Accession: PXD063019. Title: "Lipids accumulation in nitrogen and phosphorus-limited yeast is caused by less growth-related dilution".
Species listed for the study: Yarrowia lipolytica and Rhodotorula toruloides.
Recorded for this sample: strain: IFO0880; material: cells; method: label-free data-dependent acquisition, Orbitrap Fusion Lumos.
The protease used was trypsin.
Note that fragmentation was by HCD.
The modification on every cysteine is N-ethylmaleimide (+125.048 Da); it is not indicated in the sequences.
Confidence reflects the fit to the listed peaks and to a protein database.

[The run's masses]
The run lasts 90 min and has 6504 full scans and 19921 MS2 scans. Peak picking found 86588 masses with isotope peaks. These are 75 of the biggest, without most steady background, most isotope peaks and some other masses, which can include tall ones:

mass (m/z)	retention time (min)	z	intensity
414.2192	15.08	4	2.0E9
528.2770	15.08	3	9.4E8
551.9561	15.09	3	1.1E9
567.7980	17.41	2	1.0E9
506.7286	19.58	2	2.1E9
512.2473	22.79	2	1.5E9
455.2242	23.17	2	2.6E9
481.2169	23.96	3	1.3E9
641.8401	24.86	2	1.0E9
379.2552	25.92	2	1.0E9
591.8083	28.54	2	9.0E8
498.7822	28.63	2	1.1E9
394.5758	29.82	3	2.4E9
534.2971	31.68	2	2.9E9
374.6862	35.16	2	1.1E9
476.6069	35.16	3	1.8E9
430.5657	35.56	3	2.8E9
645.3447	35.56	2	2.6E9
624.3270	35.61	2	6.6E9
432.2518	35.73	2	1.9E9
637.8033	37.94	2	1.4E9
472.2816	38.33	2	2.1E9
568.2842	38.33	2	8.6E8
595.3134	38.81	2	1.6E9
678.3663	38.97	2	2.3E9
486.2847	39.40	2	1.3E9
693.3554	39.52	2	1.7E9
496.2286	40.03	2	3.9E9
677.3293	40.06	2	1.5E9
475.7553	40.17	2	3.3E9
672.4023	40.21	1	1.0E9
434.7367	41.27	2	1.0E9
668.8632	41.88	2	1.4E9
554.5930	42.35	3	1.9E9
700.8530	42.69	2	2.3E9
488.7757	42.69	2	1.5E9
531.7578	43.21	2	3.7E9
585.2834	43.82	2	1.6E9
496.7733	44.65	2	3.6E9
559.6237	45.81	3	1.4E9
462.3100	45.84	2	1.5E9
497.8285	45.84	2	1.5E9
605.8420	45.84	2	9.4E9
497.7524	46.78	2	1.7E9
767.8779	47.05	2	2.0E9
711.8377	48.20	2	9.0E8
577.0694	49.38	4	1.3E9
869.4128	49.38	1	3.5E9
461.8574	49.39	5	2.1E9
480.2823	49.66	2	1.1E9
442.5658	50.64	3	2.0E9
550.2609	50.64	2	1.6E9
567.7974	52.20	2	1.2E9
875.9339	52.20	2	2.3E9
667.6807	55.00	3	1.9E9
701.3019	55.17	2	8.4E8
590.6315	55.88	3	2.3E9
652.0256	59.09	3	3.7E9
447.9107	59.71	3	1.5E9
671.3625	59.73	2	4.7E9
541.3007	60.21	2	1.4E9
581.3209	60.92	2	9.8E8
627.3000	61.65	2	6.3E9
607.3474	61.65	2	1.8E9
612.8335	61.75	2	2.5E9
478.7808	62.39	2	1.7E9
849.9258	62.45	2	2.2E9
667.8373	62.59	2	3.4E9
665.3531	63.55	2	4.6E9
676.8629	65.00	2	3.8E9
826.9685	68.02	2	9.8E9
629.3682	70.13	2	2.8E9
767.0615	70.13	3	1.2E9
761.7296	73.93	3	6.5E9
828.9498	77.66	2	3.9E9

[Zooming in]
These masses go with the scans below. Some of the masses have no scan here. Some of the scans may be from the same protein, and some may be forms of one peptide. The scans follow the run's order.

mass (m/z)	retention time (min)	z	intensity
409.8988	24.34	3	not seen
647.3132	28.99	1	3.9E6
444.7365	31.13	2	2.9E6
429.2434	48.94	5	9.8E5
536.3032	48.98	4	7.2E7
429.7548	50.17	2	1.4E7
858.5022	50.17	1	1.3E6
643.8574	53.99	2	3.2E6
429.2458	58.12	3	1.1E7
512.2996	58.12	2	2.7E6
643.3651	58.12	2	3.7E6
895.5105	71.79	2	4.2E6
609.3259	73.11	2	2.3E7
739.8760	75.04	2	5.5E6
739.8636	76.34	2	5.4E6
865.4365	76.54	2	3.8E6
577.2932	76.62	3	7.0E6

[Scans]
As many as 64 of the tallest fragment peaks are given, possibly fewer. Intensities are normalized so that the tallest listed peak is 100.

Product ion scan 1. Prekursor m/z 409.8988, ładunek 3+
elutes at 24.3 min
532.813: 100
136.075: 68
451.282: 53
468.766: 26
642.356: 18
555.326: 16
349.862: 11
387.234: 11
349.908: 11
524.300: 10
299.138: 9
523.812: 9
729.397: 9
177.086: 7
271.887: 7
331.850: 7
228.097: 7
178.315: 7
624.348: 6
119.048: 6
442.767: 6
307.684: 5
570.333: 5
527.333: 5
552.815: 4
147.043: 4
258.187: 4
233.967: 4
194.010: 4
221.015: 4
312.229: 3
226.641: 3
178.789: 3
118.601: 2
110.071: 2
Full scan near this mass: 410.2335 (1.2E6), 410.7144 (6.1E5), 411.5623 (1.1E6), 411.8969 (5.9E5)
Proposed peptide: YYTRELRVK
P(correct): 45%
Not ruled out: something else (55%)
From: RHTO0S16e00584g1_1 (RHTO0S_16e00584g, A0A061BM21), if the peptide is right
Interpreted peaks: Y immonium 136.075; y4^2 258.187; a2 299.138; y7-NH3^2 442.767; y7^2 451.282; y8-H2O^2 523.812; y8-NH3^2 524.300; y8^2 532.813

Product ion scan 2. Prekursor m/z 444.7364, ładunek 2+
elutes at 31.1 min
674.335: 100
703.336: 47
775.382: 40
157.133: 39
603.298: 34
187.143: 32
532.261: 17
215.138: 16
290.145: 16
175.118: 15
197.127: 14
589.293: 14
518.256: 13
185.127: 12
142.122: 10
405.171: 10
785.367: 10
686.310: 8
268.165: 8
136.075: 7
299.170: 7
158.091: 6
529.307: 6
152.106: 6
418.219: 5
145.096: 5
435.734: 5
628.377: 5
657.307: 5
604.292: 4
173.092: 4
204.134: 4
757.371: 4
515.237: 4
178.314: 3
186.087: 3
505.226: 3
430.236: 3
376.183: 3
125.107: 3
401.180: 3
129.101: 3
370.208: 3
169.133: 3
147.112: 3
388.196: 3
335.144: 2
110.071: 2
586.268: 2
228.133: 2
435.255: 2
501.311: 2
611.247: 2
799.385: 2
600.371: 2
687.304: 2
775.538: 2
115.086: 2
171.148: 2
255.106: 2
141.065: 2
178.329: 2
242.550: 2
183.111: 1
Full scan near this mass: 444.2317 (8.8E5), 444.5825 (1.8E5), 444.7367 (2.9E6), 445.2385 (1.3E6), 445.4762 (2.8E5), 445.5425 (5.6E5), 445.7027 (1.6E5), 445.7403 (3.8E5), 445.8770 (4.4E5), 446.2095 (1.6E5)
Proposed peptide: LTAANGWR
P(correct): 99%
From: GDSL/SGNH-like Acyl-Esterase family found in Pmr5 and Cas1p-domain containing protein (AAT19DRAFT_10968, A0A2S9ZYL2)
Interpreted peaks: int(TA-CO) 145.096; y1-NH3 158.091; int(TA) 173.092; y1 175.118; int(AN) 186.087; a2 187.143; b2-H2O 197.127; b2 215.138; b3-H2O 268.165; y7^2 388.196; y3 418.219; parent-H2O^2 435.734; y4-NH3 515.237; y4 532.261; y5-NH3 586.268; y5 603.298; y6-NH3 657.307; y6 674.335; y7-H2O 757.371; y7 775.382

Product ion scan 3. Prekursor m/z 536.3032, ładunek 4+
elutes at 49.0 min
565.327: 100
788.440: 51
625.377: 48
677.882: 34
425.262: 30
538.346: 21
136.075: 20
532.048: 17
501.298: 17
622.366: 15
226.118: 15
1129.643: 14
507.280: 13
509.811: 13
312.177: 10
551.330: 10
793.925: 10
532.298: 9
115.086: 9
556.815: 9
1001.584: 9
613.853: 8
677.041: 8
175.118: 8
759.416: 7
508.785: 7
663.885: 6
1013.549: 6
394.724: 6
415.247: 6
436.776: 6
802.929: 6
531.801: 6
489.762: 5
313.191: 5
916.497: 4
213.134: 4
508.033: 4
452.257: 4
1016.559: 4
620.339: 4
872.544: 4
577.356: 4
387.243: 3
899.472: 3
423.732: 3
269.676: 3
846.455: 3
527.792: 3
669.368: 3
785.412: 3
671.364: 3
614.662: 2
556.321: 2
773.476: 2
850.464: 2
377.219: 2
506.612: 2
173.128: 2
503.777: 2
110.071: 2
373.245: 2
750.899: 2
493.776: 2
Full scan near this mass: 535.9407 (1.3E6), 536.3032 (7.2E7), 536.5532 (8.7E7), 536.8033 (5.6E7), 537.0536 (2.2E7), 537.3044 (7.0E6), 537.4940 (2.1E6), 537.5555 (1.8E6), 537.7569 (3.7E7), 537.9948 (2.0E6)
Proposed peptide: LGLHRPVVEQPQYSILHR
P(correct): 99%
From: BY PROTMAP: gi|342320513|gb|EGU12453.1| Voltage-gated potassium channel beta-2 subunit [Rhodotorula glutinis ATCC 204091] (FGENESH: predicted gene_7.172, A0A0K3CL50)
Interpreted peaks: H immonium 110.071; Y immonium 136.075; y1 175.118; y3^2 213.134; int(QP) 226.118; y4^2 269.676; y2 312.177; y5^2 313.191; b10^3 377.219; b7^2 387.243; y6^2 394.724; y3 425.262; b8^2 436.776; b12^3 452.257; y16^4 493.776; b9^2 501.298; b13^3 506.612; y8^2 507.280; y17^4 508.033; parent-H2O^4 531.801; parent-NH3^4 532.048; parent-NH3^4+i 532.298; y4 538.346; b10-H2O^2 556.321; b10-NH3^2 556.815; b10^2 565.327; b5 577.356; b11^2 613.853; y15^3 620.339; y5 625.377; b12-NH3^2 669.368; y17^3 677.041; b12^2 677.882; b13-NH3^2 750.899; b13^2 759.416; b7 773.476; y6 788.440; b14-H2O^2 793.925; b14^2 802.929; b15-H2O^2 850.464; b8 872.544; y7-NH3 899.472; y7 916.497; b9 1001.584; y8 1013.549; b10 1129.643

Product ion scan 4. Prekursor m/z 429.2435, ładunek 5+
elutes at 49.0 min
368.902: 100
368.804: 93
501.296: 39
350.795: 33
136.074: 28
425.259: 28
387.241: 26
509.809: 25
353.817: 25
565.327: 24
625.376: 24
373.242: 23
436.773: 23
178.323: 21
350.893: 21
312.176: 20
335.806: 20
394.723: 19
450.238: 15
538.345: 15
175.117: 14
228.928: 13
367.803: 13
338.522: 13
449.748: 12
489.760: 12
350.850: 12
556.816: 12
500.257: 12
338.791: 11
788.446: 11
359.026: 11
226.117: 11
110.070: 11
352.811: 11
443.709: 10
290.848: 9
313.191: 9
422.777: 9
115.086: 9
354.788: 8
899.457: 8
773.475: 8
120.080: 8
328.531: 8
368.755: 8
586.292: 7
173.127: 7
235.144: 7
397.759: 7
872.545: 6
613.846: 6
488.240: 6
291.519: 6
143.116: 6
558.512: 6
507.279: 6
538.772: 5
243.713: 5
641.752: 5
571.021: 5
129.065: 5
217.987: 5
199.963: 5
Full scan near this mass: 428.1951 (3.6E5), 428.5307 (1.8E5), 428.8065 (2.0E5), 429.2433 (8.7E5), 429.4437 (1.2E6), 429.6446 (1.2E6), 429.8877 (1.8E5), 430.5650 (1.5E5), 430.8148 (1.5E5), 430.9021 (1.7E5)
Same neutral mass as scan 3, in a different charge state and at about the same time. Shared peaks include that scan's y2, y3, y4, y5, y5^2, y6, y6^2 and y8^2.
Proposed peptide: LGLHRPVVEQPQYSILHR
P(correct): 99%
From: BY PROTMAP: gi|342320513|gb|EGU12453.1| Voltage-gated potassium channel beta-2 subunit [Rhodotorula glutinis ATCC 204091] (FGENESH: predicted gene_7.172, A0A0K3CL50)
Interpreted peaks: H immonium 110.070; Y immonium 136.074; a2 143.116; y1 175.117; b8^3 291.519; y2 312.176; y5^2 313.191; y8^3 338.522; b7^2 387.241; y6^2 394.723; y3 425.259; b8^2 436.773; y7-H2O^2 449.748; y7-NH3^2 450.238; b9^2 501.296; y8^2 507.279; y4 538.345; b10-NH3^2 556.816; b10^2 565.327; b11^2 613.846; y5 625.376; b7 773.475; y6 788.446; b8 872.545; y7-NH3 899.457

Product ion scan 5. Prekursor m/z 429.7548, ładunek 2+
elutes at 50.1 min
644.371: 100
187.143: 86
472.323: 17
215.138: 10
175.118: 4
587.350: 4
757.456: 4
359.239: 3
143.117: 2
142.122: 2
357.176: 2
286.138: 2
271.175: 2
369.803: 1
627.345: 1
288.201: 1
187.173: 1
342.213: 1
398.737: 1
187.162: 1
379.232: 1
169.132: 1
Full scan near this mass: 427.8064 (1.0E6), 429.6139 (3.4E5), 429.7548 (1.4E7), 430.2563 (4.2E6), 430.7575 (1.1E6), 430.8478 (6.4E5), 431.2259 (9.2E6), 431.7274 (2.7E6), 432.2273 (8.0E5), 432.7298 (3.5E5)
Proposed peptide: TIGDLALR
P(correct): 99%
From: RHTO0S08e07008g1_1 (RHTO0S_08e07008g, A0A061B7J6)
Interpreted peaks: y1 175.118; a2 187.143; b2 215.138; y2-NH3 271.175; int(IGD) 286.138; y2 288.201; y3-NH3 342.213; int(GDLA) 357.176; y3 359.239; y7^2 379.232; y4 472.323; y5 587.350; y6-NH3 627.345; y6 644.371; y7 757.456

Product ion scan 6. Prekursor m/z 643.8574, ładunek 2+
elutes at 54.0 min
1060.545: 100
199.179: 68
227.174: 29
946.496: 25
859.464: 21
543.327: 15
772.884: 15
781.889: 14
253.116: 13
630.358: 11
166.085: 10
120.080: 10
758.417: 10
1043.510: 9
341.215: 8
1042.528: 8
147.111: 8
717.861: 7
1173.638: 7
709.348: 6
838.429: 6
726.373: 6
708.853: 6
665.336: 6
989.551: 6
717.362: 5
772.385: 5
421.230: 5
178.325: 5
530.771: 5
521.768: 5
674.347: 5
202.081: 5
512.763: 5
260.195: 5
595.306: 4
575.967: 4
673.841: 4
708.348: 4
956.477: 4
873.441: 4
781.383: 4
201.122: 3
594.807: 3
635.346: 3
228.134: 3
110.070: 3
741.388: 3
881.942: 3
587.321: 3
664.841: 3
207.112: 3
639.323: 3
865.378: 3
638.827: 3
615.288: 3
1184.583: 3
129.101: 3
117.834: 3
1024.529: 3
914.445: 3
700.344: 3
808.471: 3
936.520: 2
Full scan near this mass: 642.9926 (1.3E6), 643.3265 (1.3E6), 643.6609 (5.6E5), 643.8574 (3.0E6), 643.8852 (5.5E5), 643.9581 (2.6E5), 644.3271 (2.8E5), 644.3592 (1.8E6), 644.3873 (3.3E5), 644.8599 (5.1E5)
Proposed peptide: LINSTQSPWLK
P(correct): 99%
From: RHTO0S08e07008g1_1 (RHTO0S_08e07008g, A0A061B7J6)
Interpreted peaks: y1-H2O 129.101; y1 147.111; a2 199.179; int(NS) 202.081; b2 227.174; int(IN) 228.134; y2 260.195; b3 341.215; y7-H2O^2 421.230; y9-H2O^2 521.768; y9^2 530.771; y4 543.327; y10^2 587.321; y5 630.358; parent-NH3^2 635.346; b7-H2O 726.373; y6-NH3 741.388; y6 758.417; y7 859.464; y8 946.496; y9-H2O 1042.528; y9-NH3 1043.510; y9 1060.545; y10 1173.638

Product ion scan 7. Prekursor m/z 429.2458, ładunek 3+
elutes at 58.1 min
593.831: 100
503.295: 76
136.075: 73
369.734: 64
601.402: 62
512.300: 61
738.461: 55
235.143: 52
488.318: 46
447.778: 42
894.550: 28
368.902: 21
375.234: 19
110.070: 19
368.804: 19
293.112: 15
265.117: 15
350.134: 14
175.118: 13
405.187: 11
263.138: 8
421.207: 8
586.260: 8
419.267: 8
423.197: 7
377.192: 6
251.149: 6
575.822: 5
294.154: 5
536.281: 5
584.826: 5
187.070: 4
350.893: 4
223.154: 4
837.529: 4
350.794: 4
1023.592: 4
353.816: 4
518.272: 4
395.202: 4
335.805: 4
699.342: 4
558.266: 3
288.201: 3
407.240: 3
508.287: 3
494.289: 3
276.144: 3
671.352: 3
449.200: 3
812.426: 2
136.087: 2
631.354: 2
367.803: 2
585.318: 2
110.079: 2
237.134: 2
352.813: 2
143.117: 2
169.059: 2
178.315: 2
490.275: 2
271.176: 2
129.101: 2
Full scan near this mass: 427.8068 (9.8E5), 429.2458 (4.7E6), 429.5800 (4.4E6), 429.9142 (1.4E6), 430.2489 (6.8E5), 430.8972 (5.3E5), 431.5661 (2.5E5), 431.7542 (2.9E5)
Proposed peptide: VYEGVHLLSIR
P(correct): 99%
From: RHTO0S16e00584g1_1 (RHTO0S_16e00584g, A0A061BM21)
Interpreted peaks: H immonium 110.070; Y immonium 136.075; int(EG-H2O) 169.059; y1 175.118; int(EG) 187.070; int(HL-CO) 223.154; a2 235.143; int(VH) 237.134; int(HL) 251.149; b2 263.138; int(YE-CO) 265.117; y2-NH3 271.176; y2 288.201; int(YE) 293.112; int(GVH) 294.154; int(YEG) 350.134; y6^2 369.734; y3 375.234; int(GVHL) 407.240; y7^2 419.267; a4 421.207; int(EGVH) 423.197; y8^2 447.778; b4 449.200; y4 488.318; y9-H2O^2 503.295; y9^2 512.300; y10-H2O^2 584.826; y10-NH3^2 585.318; y10^2 593.831; y5 601.402; y6 738.461; y7 837.529; y8 894.550; y9 1023.592

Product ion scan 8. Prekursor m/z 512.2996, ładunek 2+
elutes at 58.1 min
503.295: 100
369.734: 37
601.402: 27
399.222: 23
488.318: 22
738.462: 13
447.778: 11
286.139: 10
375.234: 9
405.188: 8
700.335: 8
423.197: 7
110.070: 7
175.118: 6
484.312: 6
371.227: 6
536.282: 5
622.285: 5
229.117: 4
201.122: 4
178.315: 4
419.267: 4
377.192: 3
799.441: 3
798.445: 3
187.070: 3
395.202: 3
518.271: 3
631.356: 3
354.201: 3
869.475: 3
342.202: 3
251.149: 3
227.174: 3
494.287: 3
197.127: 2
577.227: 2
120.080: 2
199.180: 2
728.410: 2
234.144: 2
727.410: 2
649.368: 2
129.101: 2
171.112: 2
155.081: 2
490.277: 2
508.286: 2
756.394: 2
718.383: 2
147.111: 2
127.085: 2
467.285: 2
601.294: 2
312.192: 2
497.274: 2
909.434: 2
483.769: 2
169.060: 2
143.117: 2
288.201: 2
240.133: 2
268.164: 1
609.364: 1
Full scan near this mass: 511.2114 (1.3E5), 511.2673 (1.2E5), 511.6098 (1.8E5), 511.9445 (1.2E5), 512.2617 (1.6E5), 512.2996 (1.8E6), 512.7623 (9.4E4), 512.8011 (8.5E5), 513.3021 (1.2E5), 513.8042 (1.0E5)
Relative to scan 7, the neutral mass is about 262.13 Da lighter. The two peak together, so the shorter may have broken off the longer in the ion source. The peaks in common include scan 7's y2, y3, y4, y5, y6, y6^2, y7^2 and y8^2. Moved by the same mass: that scan's b4 to 187.070 (b2 here).
Proposed peptide: EGVHLLSIR
P(correct): 99%
From: RHTO0S16e00584g1_1 (RHTO0S_16e00584g, A0A061BM21)
Interpreted peaks: H immonium 110.070; b2-H2O 169.060; y1 175.118; b2 187.070; int(LL-CO) 199.180; int(LS) 201.122; int(LL) 227.174; int(HL) 251.149; b3 286.139; y2 288.201; y6^2 369.734; y3 375.234; a4 395.202; b4-H2O 405.188; y7^2 419.267; b4 423.197; y8^2 447.778; y4 488.318; parent-H2O^2 503.295; a5 508.286; b5-H2O 518.271; b5 536.282; y5 601.402; b6-H2O 631.356; b6 649.368; b7-H2O 718.383; y6 738.462

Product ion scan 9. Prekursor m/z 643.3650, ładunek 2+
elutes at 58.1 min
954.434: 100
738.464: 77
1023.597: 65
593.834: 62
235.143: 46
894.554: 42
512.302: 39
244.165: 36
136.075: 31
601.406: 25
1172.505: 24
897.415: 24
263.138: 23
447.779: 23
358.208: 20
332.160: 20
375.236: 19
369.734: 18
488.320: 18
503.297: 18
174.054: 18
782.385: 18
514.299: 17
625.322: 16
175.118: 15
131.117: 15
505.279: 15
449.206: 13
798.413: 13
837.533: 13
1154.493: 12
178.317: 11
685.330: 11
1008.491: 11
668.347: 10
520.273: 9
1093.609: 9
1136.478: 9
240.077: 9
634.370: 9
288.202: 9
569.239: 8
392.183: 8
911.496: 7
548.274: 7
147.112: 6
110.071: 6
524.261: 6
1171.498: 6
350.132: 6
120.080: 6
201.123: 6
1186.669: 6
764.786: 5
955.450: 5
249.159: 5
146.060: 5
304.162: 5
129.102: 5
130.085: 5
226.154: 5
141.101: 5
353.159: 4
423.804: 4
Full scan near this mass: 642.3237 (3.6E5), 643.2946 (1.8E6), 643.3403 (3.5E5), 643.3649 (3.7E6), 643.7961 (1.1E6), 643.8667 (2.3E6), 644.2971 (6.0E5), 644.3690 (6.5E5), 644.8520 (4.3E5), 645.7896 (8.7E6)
Same neutral mass as scan 7, in a different charge state and at about the same time. Shared peaks include scan 7's y6, y6^2, y7, y8, y8^2, y9, y9^2 and y10^2.
Proposed peptide: VYEGVHLLSIR
P(correct): 99%
From: RHTO0S16e00584g1_1 (RHTO0S_16e00584g, A0A061BM21)
Interpreted peaks: H immonium 110.071; Y immonium 136.075; y1 175.118; int(LS) 201.123; a2 235.143; b2 263.138; y2 288.202; y3-NH3 358.208; y6^2 369.734; y3 375.236; b3 392.183; y8^2 447.779; b4 449.206; y4 488.320; y9-H2O^2 503.297; y9^2 512.302; b5 548.274; y10^2 593.834; y5 601.406; parent-H2O^2 634.370; b6 685.330; y6 738.464; b7 798.413; y7 837.533; y8 894.554; b8 911.496; y9 1023.597; b10-H2O 1093.609; y10 1186.669

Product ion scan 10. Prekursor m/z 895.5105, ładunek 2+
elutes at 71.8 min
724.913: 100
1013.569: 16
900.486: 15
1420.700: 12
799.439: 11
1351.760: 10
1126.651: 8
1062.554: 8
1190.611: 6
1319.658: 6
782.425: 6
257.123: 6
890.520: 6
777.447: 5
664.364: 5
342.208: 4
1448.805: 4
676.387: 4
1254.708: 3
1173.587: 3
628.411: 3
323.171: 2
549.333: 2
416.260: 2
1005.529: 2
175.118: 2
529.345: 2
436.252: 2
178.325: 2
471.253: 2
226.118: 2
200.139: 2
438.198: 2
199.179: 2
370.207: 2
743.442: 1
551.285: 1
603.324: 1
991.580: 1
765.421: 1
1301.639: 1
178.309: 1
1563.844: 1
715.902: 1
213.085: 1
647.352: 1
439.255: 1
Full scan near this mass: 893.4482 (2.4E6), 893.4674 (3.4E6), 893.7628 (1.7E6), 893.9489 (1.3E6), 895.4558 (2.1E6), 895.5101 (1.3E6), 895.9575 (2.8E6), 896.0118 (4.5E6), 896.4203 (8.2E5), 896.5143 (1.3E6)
Proposed peptide: ILDPPQIITPVSGQGVR
P(correct): 99%
From: Proteophosphoglycan ppg4 (FGENESH: predicted gene_6.371, A0A0K3CF56)
Interpreted peaks: y1 175.118; a2 199.179; int(DP) 213.085; int(PQ) 226.118; int(PPQ) 323.171; int(PPQI) 436.252; int(DPPQ) 438.198; b4 439.255; y6 603.324; b6 664.364; y13^2 676.387; y14-H2O^2 715.902; y14^2 724.913; b7 777.447; y15^2 782.425; y8 799.439; b8 890.520; y9 900.486; b9 991.580; y10 1013.569; y11 1126.651; y12 1254.708; y13 1351.760; y14 1448.805; y15 1563.844

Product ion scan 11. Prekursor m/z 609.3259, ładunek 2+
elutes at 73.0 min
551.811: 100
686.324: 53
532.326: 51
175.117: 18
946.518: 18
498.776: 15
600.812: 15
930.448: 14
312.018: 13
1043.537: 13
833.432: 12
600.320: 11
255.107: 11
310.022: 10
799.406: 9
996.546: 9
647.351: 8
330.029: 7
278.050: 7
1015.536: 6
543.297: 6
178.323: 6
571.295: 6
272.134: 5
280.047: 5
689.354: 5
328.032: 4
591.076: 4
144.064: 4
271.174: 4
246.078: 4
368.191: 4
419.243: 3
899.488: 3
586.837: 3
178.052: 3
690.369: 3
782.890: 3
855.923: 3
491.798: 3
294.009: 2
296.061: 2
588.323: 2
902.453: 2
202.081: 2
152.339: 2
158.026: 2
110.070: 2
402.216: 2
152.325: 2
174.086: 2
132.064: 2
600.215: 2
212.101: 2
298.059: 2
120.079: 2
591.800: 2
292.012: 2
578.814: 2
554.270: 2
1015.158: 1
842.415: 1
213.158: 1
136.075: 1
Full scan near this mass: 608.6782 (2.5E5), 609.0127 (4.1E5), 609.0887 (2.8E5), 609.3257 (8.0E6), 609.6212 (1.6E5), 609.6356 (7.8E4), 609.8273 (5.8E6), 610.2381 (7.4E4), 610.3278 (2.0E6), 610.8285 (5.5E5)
Proposed peptide: DRLWDIMIR
P(correct): 99%
From: RHTO0S08e07008g1_1 (RHTO0S_08e07008g, A0A061B7J6)
Interpreted peaks: y1 175.117; b2-NH3 255.107; y2-NH3 271.174; b2 272.134; b3-NH3 368.191; y3-NH3 402.216; y3 419.243; y4 532.326; y8-NH3^2 543.297; y8^2 551.811; b4-NH3 554.270; b4 571.295; parent-H2O^2 600.320; parent-NH3^2 600.812; y5 647.351; b5 686.324; b6 799.406; y6 833.432; a7 902.453; b7 930.448; y7 946.518; a8 1015.536; b8 1043.537

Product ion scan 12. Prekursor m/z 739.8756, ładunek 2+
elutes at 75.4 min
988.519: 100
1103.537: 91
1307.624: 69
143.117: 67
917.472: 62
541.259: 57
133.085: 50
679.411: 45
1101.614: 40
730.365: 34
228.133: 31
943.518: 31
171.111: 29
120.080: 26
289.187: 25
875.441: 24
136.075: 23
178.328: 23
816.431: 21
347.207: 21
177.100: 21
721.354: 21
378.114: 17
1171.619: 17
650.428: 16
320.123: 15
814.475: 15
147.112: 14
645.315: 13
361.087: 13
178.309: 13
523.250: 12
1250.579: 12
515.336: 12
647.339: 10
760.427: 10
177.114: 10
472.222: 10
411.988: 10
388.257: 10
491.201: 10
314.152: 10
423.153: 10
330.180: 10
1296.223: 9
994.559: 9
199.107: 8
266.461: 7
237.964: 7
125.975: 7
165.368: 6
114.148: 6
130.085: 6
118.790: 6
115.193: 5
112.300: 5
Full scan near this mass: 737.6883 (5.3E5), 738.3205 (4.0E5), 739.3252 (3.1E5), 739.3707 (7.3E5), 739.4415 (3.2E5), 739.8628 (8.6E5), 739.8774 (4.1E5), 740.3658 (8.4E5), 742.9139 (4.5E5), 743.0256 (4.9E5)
Proposed peptide: GIGFDATCSLVAAK with an M+1 precursor
P(correct): 90%
From: RHTO0S08e07008g1_1 (RHTO0S_08e07008g, A0A061B7J6)
Interpreted peaks: F immonium 120.080; y1-NH3 130.085; a2 143.117; y1 147.112; b2 171.111; b3 228.133; y3 289.187; int(GFD) 320.123; y4 388.257; b5-H2O 472.222; y12-H2O^2 645.315; parent-H2O^2 730.365; y7 816.431; y8 917.472; y9 988.519; y10 1103.537; y12 1307.624

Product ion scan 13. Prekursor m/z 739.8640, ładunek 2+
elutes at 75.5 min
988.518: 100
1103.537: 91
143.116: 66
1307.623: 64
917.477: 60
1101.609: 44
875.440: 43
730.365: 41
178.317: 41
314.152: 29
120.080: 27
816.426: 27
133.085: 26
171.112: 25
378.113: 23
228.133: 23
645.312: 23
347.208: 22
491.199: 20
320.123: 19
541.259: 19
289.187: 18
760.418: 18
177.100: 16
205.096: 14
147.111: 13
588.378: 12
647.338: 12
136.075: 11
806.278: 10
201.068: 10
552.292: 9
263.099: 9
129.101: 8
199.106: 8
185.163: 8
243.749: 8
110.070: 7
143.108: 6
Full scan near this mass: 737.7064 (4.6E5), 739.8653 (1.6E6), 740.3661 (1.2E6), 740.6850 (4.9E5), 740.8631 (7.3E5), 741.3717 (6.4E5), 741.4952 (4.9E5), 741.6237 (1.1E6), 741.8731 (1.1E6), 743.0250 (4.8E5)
Proposed peptide: GIGFDATCSLVAAK with an M+1 precursor
P(correct): 90%
From: RHTO0S08e07008g1_1 (RHTO0S_08e07008g, A0A061B7J6)
Interpreted peaks: F immonium 120.080; y1-H2O 129.101; a2 143.116; y1 147.111; b2 171.112; int(GF-CO) 177.100; int(GF) 205.096; b3 228.133; y3 289.187; int(GFD) 320.123; y6 588.378; y12-H2O^2 645.312; parent-H2O^2 730.365; y7 816.426; y8 917.477; y9 988.518; y10 1103.537; y12 1307.623

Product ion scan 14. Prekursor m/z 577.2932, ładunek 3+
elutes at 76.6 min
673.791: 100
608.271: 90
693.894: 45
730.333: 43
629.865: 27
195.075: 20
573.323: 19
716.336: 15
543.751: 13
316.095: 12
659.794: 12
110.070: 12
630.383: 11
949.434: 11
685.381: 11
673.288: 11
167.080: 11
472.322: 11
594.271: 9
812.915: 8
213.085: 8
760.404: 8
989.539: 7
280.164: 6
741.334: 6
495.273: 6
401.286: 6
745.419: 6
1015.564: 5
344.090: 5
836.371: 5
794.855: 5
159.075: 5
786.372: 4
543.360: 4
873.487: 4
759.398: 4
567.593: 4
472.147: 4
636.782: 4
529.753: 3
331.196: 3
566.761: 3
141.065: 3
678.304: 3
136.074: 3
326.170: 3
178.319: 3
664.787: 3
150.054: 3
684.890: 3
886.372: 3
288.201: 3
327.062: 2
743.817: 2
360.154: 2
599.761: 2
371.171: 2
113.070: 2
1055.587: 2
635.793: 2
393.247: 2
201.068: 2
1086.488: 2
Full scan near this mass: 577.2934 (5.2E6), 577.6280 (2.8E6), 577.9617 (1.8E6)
Proposed peptide: DCQLRPFDSAALLR
P(correct): 99%
From: GDSL/SGNH-like Acyl-Esterase family found in Pmr5 and Cas1p-domain containing protein (AAT19DRAFT_10968, A0A2S9ZYL2)
Interpreted peaks: y2 288.201; a2 316.095; b2 344.090; int(PFD) 360.154; b5^2 371.171; y3 401.286; b3 472.147; y4 472.322; y9^2 495.273; y5 543.360; y10^2 573.323; y11^2 629.865; y12-H2O^2 684.890; y12-NH3^2 685.381; y12^2 693.894; b5 741.334; y7 745.419; y9 989.539

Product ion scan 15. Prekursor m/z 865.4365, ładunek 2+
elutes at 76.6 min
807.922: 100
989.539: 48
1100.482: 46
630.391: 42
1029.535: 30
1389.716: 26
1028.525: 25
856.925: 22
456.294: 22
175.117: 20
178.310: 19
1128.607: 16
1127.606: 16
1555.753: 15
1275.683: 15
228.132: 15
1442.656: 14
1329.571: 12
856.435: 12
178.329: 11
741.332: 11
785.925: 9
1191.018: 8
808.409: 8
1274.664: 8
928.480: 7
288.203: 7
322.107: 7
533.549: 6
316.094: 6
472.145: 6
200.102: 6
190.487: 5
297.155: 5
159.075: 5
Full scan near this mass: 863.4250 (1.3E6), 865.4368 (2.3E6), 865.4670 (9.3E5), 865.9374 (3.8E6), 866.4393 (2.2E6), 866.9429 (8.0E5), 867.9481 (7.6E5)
The same neutral mass as scan 14, at another charge and at about the same time. Shared peaks include scan 14's b3, b5, y2 and y9.
Proposed peptide: DCQLRPFDSAALLR
P(correct): 99%
From: GDSL/SGNH-like Acyl-Esterase family found in Pmr5 and Cas1p-domain containing protein (AAT19DRAFT_10968, A0A2S9ZYL2)
Interpreted peaks: int(SA) 159.075; y1 175.117; y2 288.203; a2 316.094; b3 472.145; y6 630.391; b5 741.332; y13^2 807.922; parent-H2O^2 856.435; parent-NH3^2 856.925; y9 989.539; b8 1100.482; y10-NH3 1128.607; b11 1329.571; b12 1442.656; b13 1555.753
Probably mixed in: GVAINFVTQEDVPALR, charge 2, m/z 864.97; its peaks: b3 228.132; y4 456.294; y10 1127.606; y11 1274.664

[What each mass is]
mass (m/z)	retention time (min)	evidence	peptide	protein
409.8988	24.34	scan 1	YYTRELRVK (only a guess)	RHTO0S16e00584g1_1 (A0A061BM21), if the peptide is right
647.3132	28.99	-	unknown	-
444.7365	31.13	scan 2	LTAANGWR	GDSL/SGNH-like Acyl-Esterase family found in Pmr5 and Cas1p-domain containing protein (A0A2S9ZYL2)
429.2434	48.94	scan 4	LGLHRPVVEQPQYSILHR	BY PROTMAP: gi|342320513|gb|EGU12453.1| Voltage-gated potassium channel beta-2 subunit [Rhodotorula glutinis ATCC 204091] (A0A0K3CL50)
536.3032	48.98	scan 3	LGLHRPVVEQPQYSILHR	BY PROTMAP: gi|342320513|gb|EGU12453.1| Voltage-gated potassium channel beta-2 subunit [Rhodotorula glutinis ATCC 204091] (A0A0K3CL50)
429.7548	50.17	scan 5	TIGDLALR	RHTO0S08e07008g1_1 (A0A061B7J6)
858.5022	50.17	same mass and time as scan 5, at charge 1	TIGDLALR	RHTO0S08e07008g1_1 (A0A061B7J6)
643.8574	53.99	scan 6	LINSTQSPWLK	RHTO0S08e07008g1_1 (A0A061B7J6)
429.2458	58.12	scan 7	VYEGVHLLSIR	RHTO0S16e00584g1_1 (A0A061BM21)
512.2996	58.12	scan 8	EGVHLLSIR	RHTO0S16e00584g1_1 (A0A061BM21)
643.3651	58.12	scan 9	VYEGVHLLSIR	RHTO0S16e00584g1_1 (A0A061BM21)
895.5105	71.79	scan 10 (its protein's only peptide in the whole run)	ILDPPQIITPVSGQGVR	Proteophosphoglycan ppg4 (A0A0K3CF56) (rests on one peptide)
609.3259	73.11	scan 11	DRLWDIMIR	RHTO0S08e07008g1_1 (A0A061B7J6)
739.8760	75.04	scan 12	GIGFDATCSLVAAK with an M+1 precursor	RHTO0S08e07008g1_1 (A0A061B7J6)
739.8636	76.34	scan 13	GIGFDATCSLVAAK with an M+1 precursor	RHTO0S08e07008g1_1 (A0A061B7J6)
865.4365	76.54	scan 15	DCQLRPFDSAALLR	GDSL/SGNH-like Acyl-Esterase family found in Pmr5 and Cas1p-domain containing protein (A0A2S9ZYL2)
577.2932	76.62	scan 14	DCQLRPFDSAALLR	GDSL/SGNH-like Acyl-Esterase family found in Pmr5 and Cas1p-domain containing protein (A0A2S9ZYL2)

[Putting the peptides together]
- Scans 2, 14 and 15: 2 peptides of GDSL/SGNH-like Acyl-Esterase family found in Pmr5 and Cas1p-domain containing protein (AAT19DRAFT_10968, A0A2S9ZYL2). These scans cover residues 170-177 and 182-195 of its 443 residues.
- Scans 5, 6, 11, 12 and 13: 4 peptides of RHTO0S08e07008g1_1 (RHTO0S_08e07008g, A0A061B7J6). These scans cover residues 80-93, 135-145, 438-445 and 545-553 of its 600 residues.
- Scans 7, 8 and 9: 2 peptides of RHTO0S16e00584g1_1 (RHTO0S_16e00584g, A0A061BM21). These scans cover residues 187-197 of its 394 residues. Scan 1 may belong here too.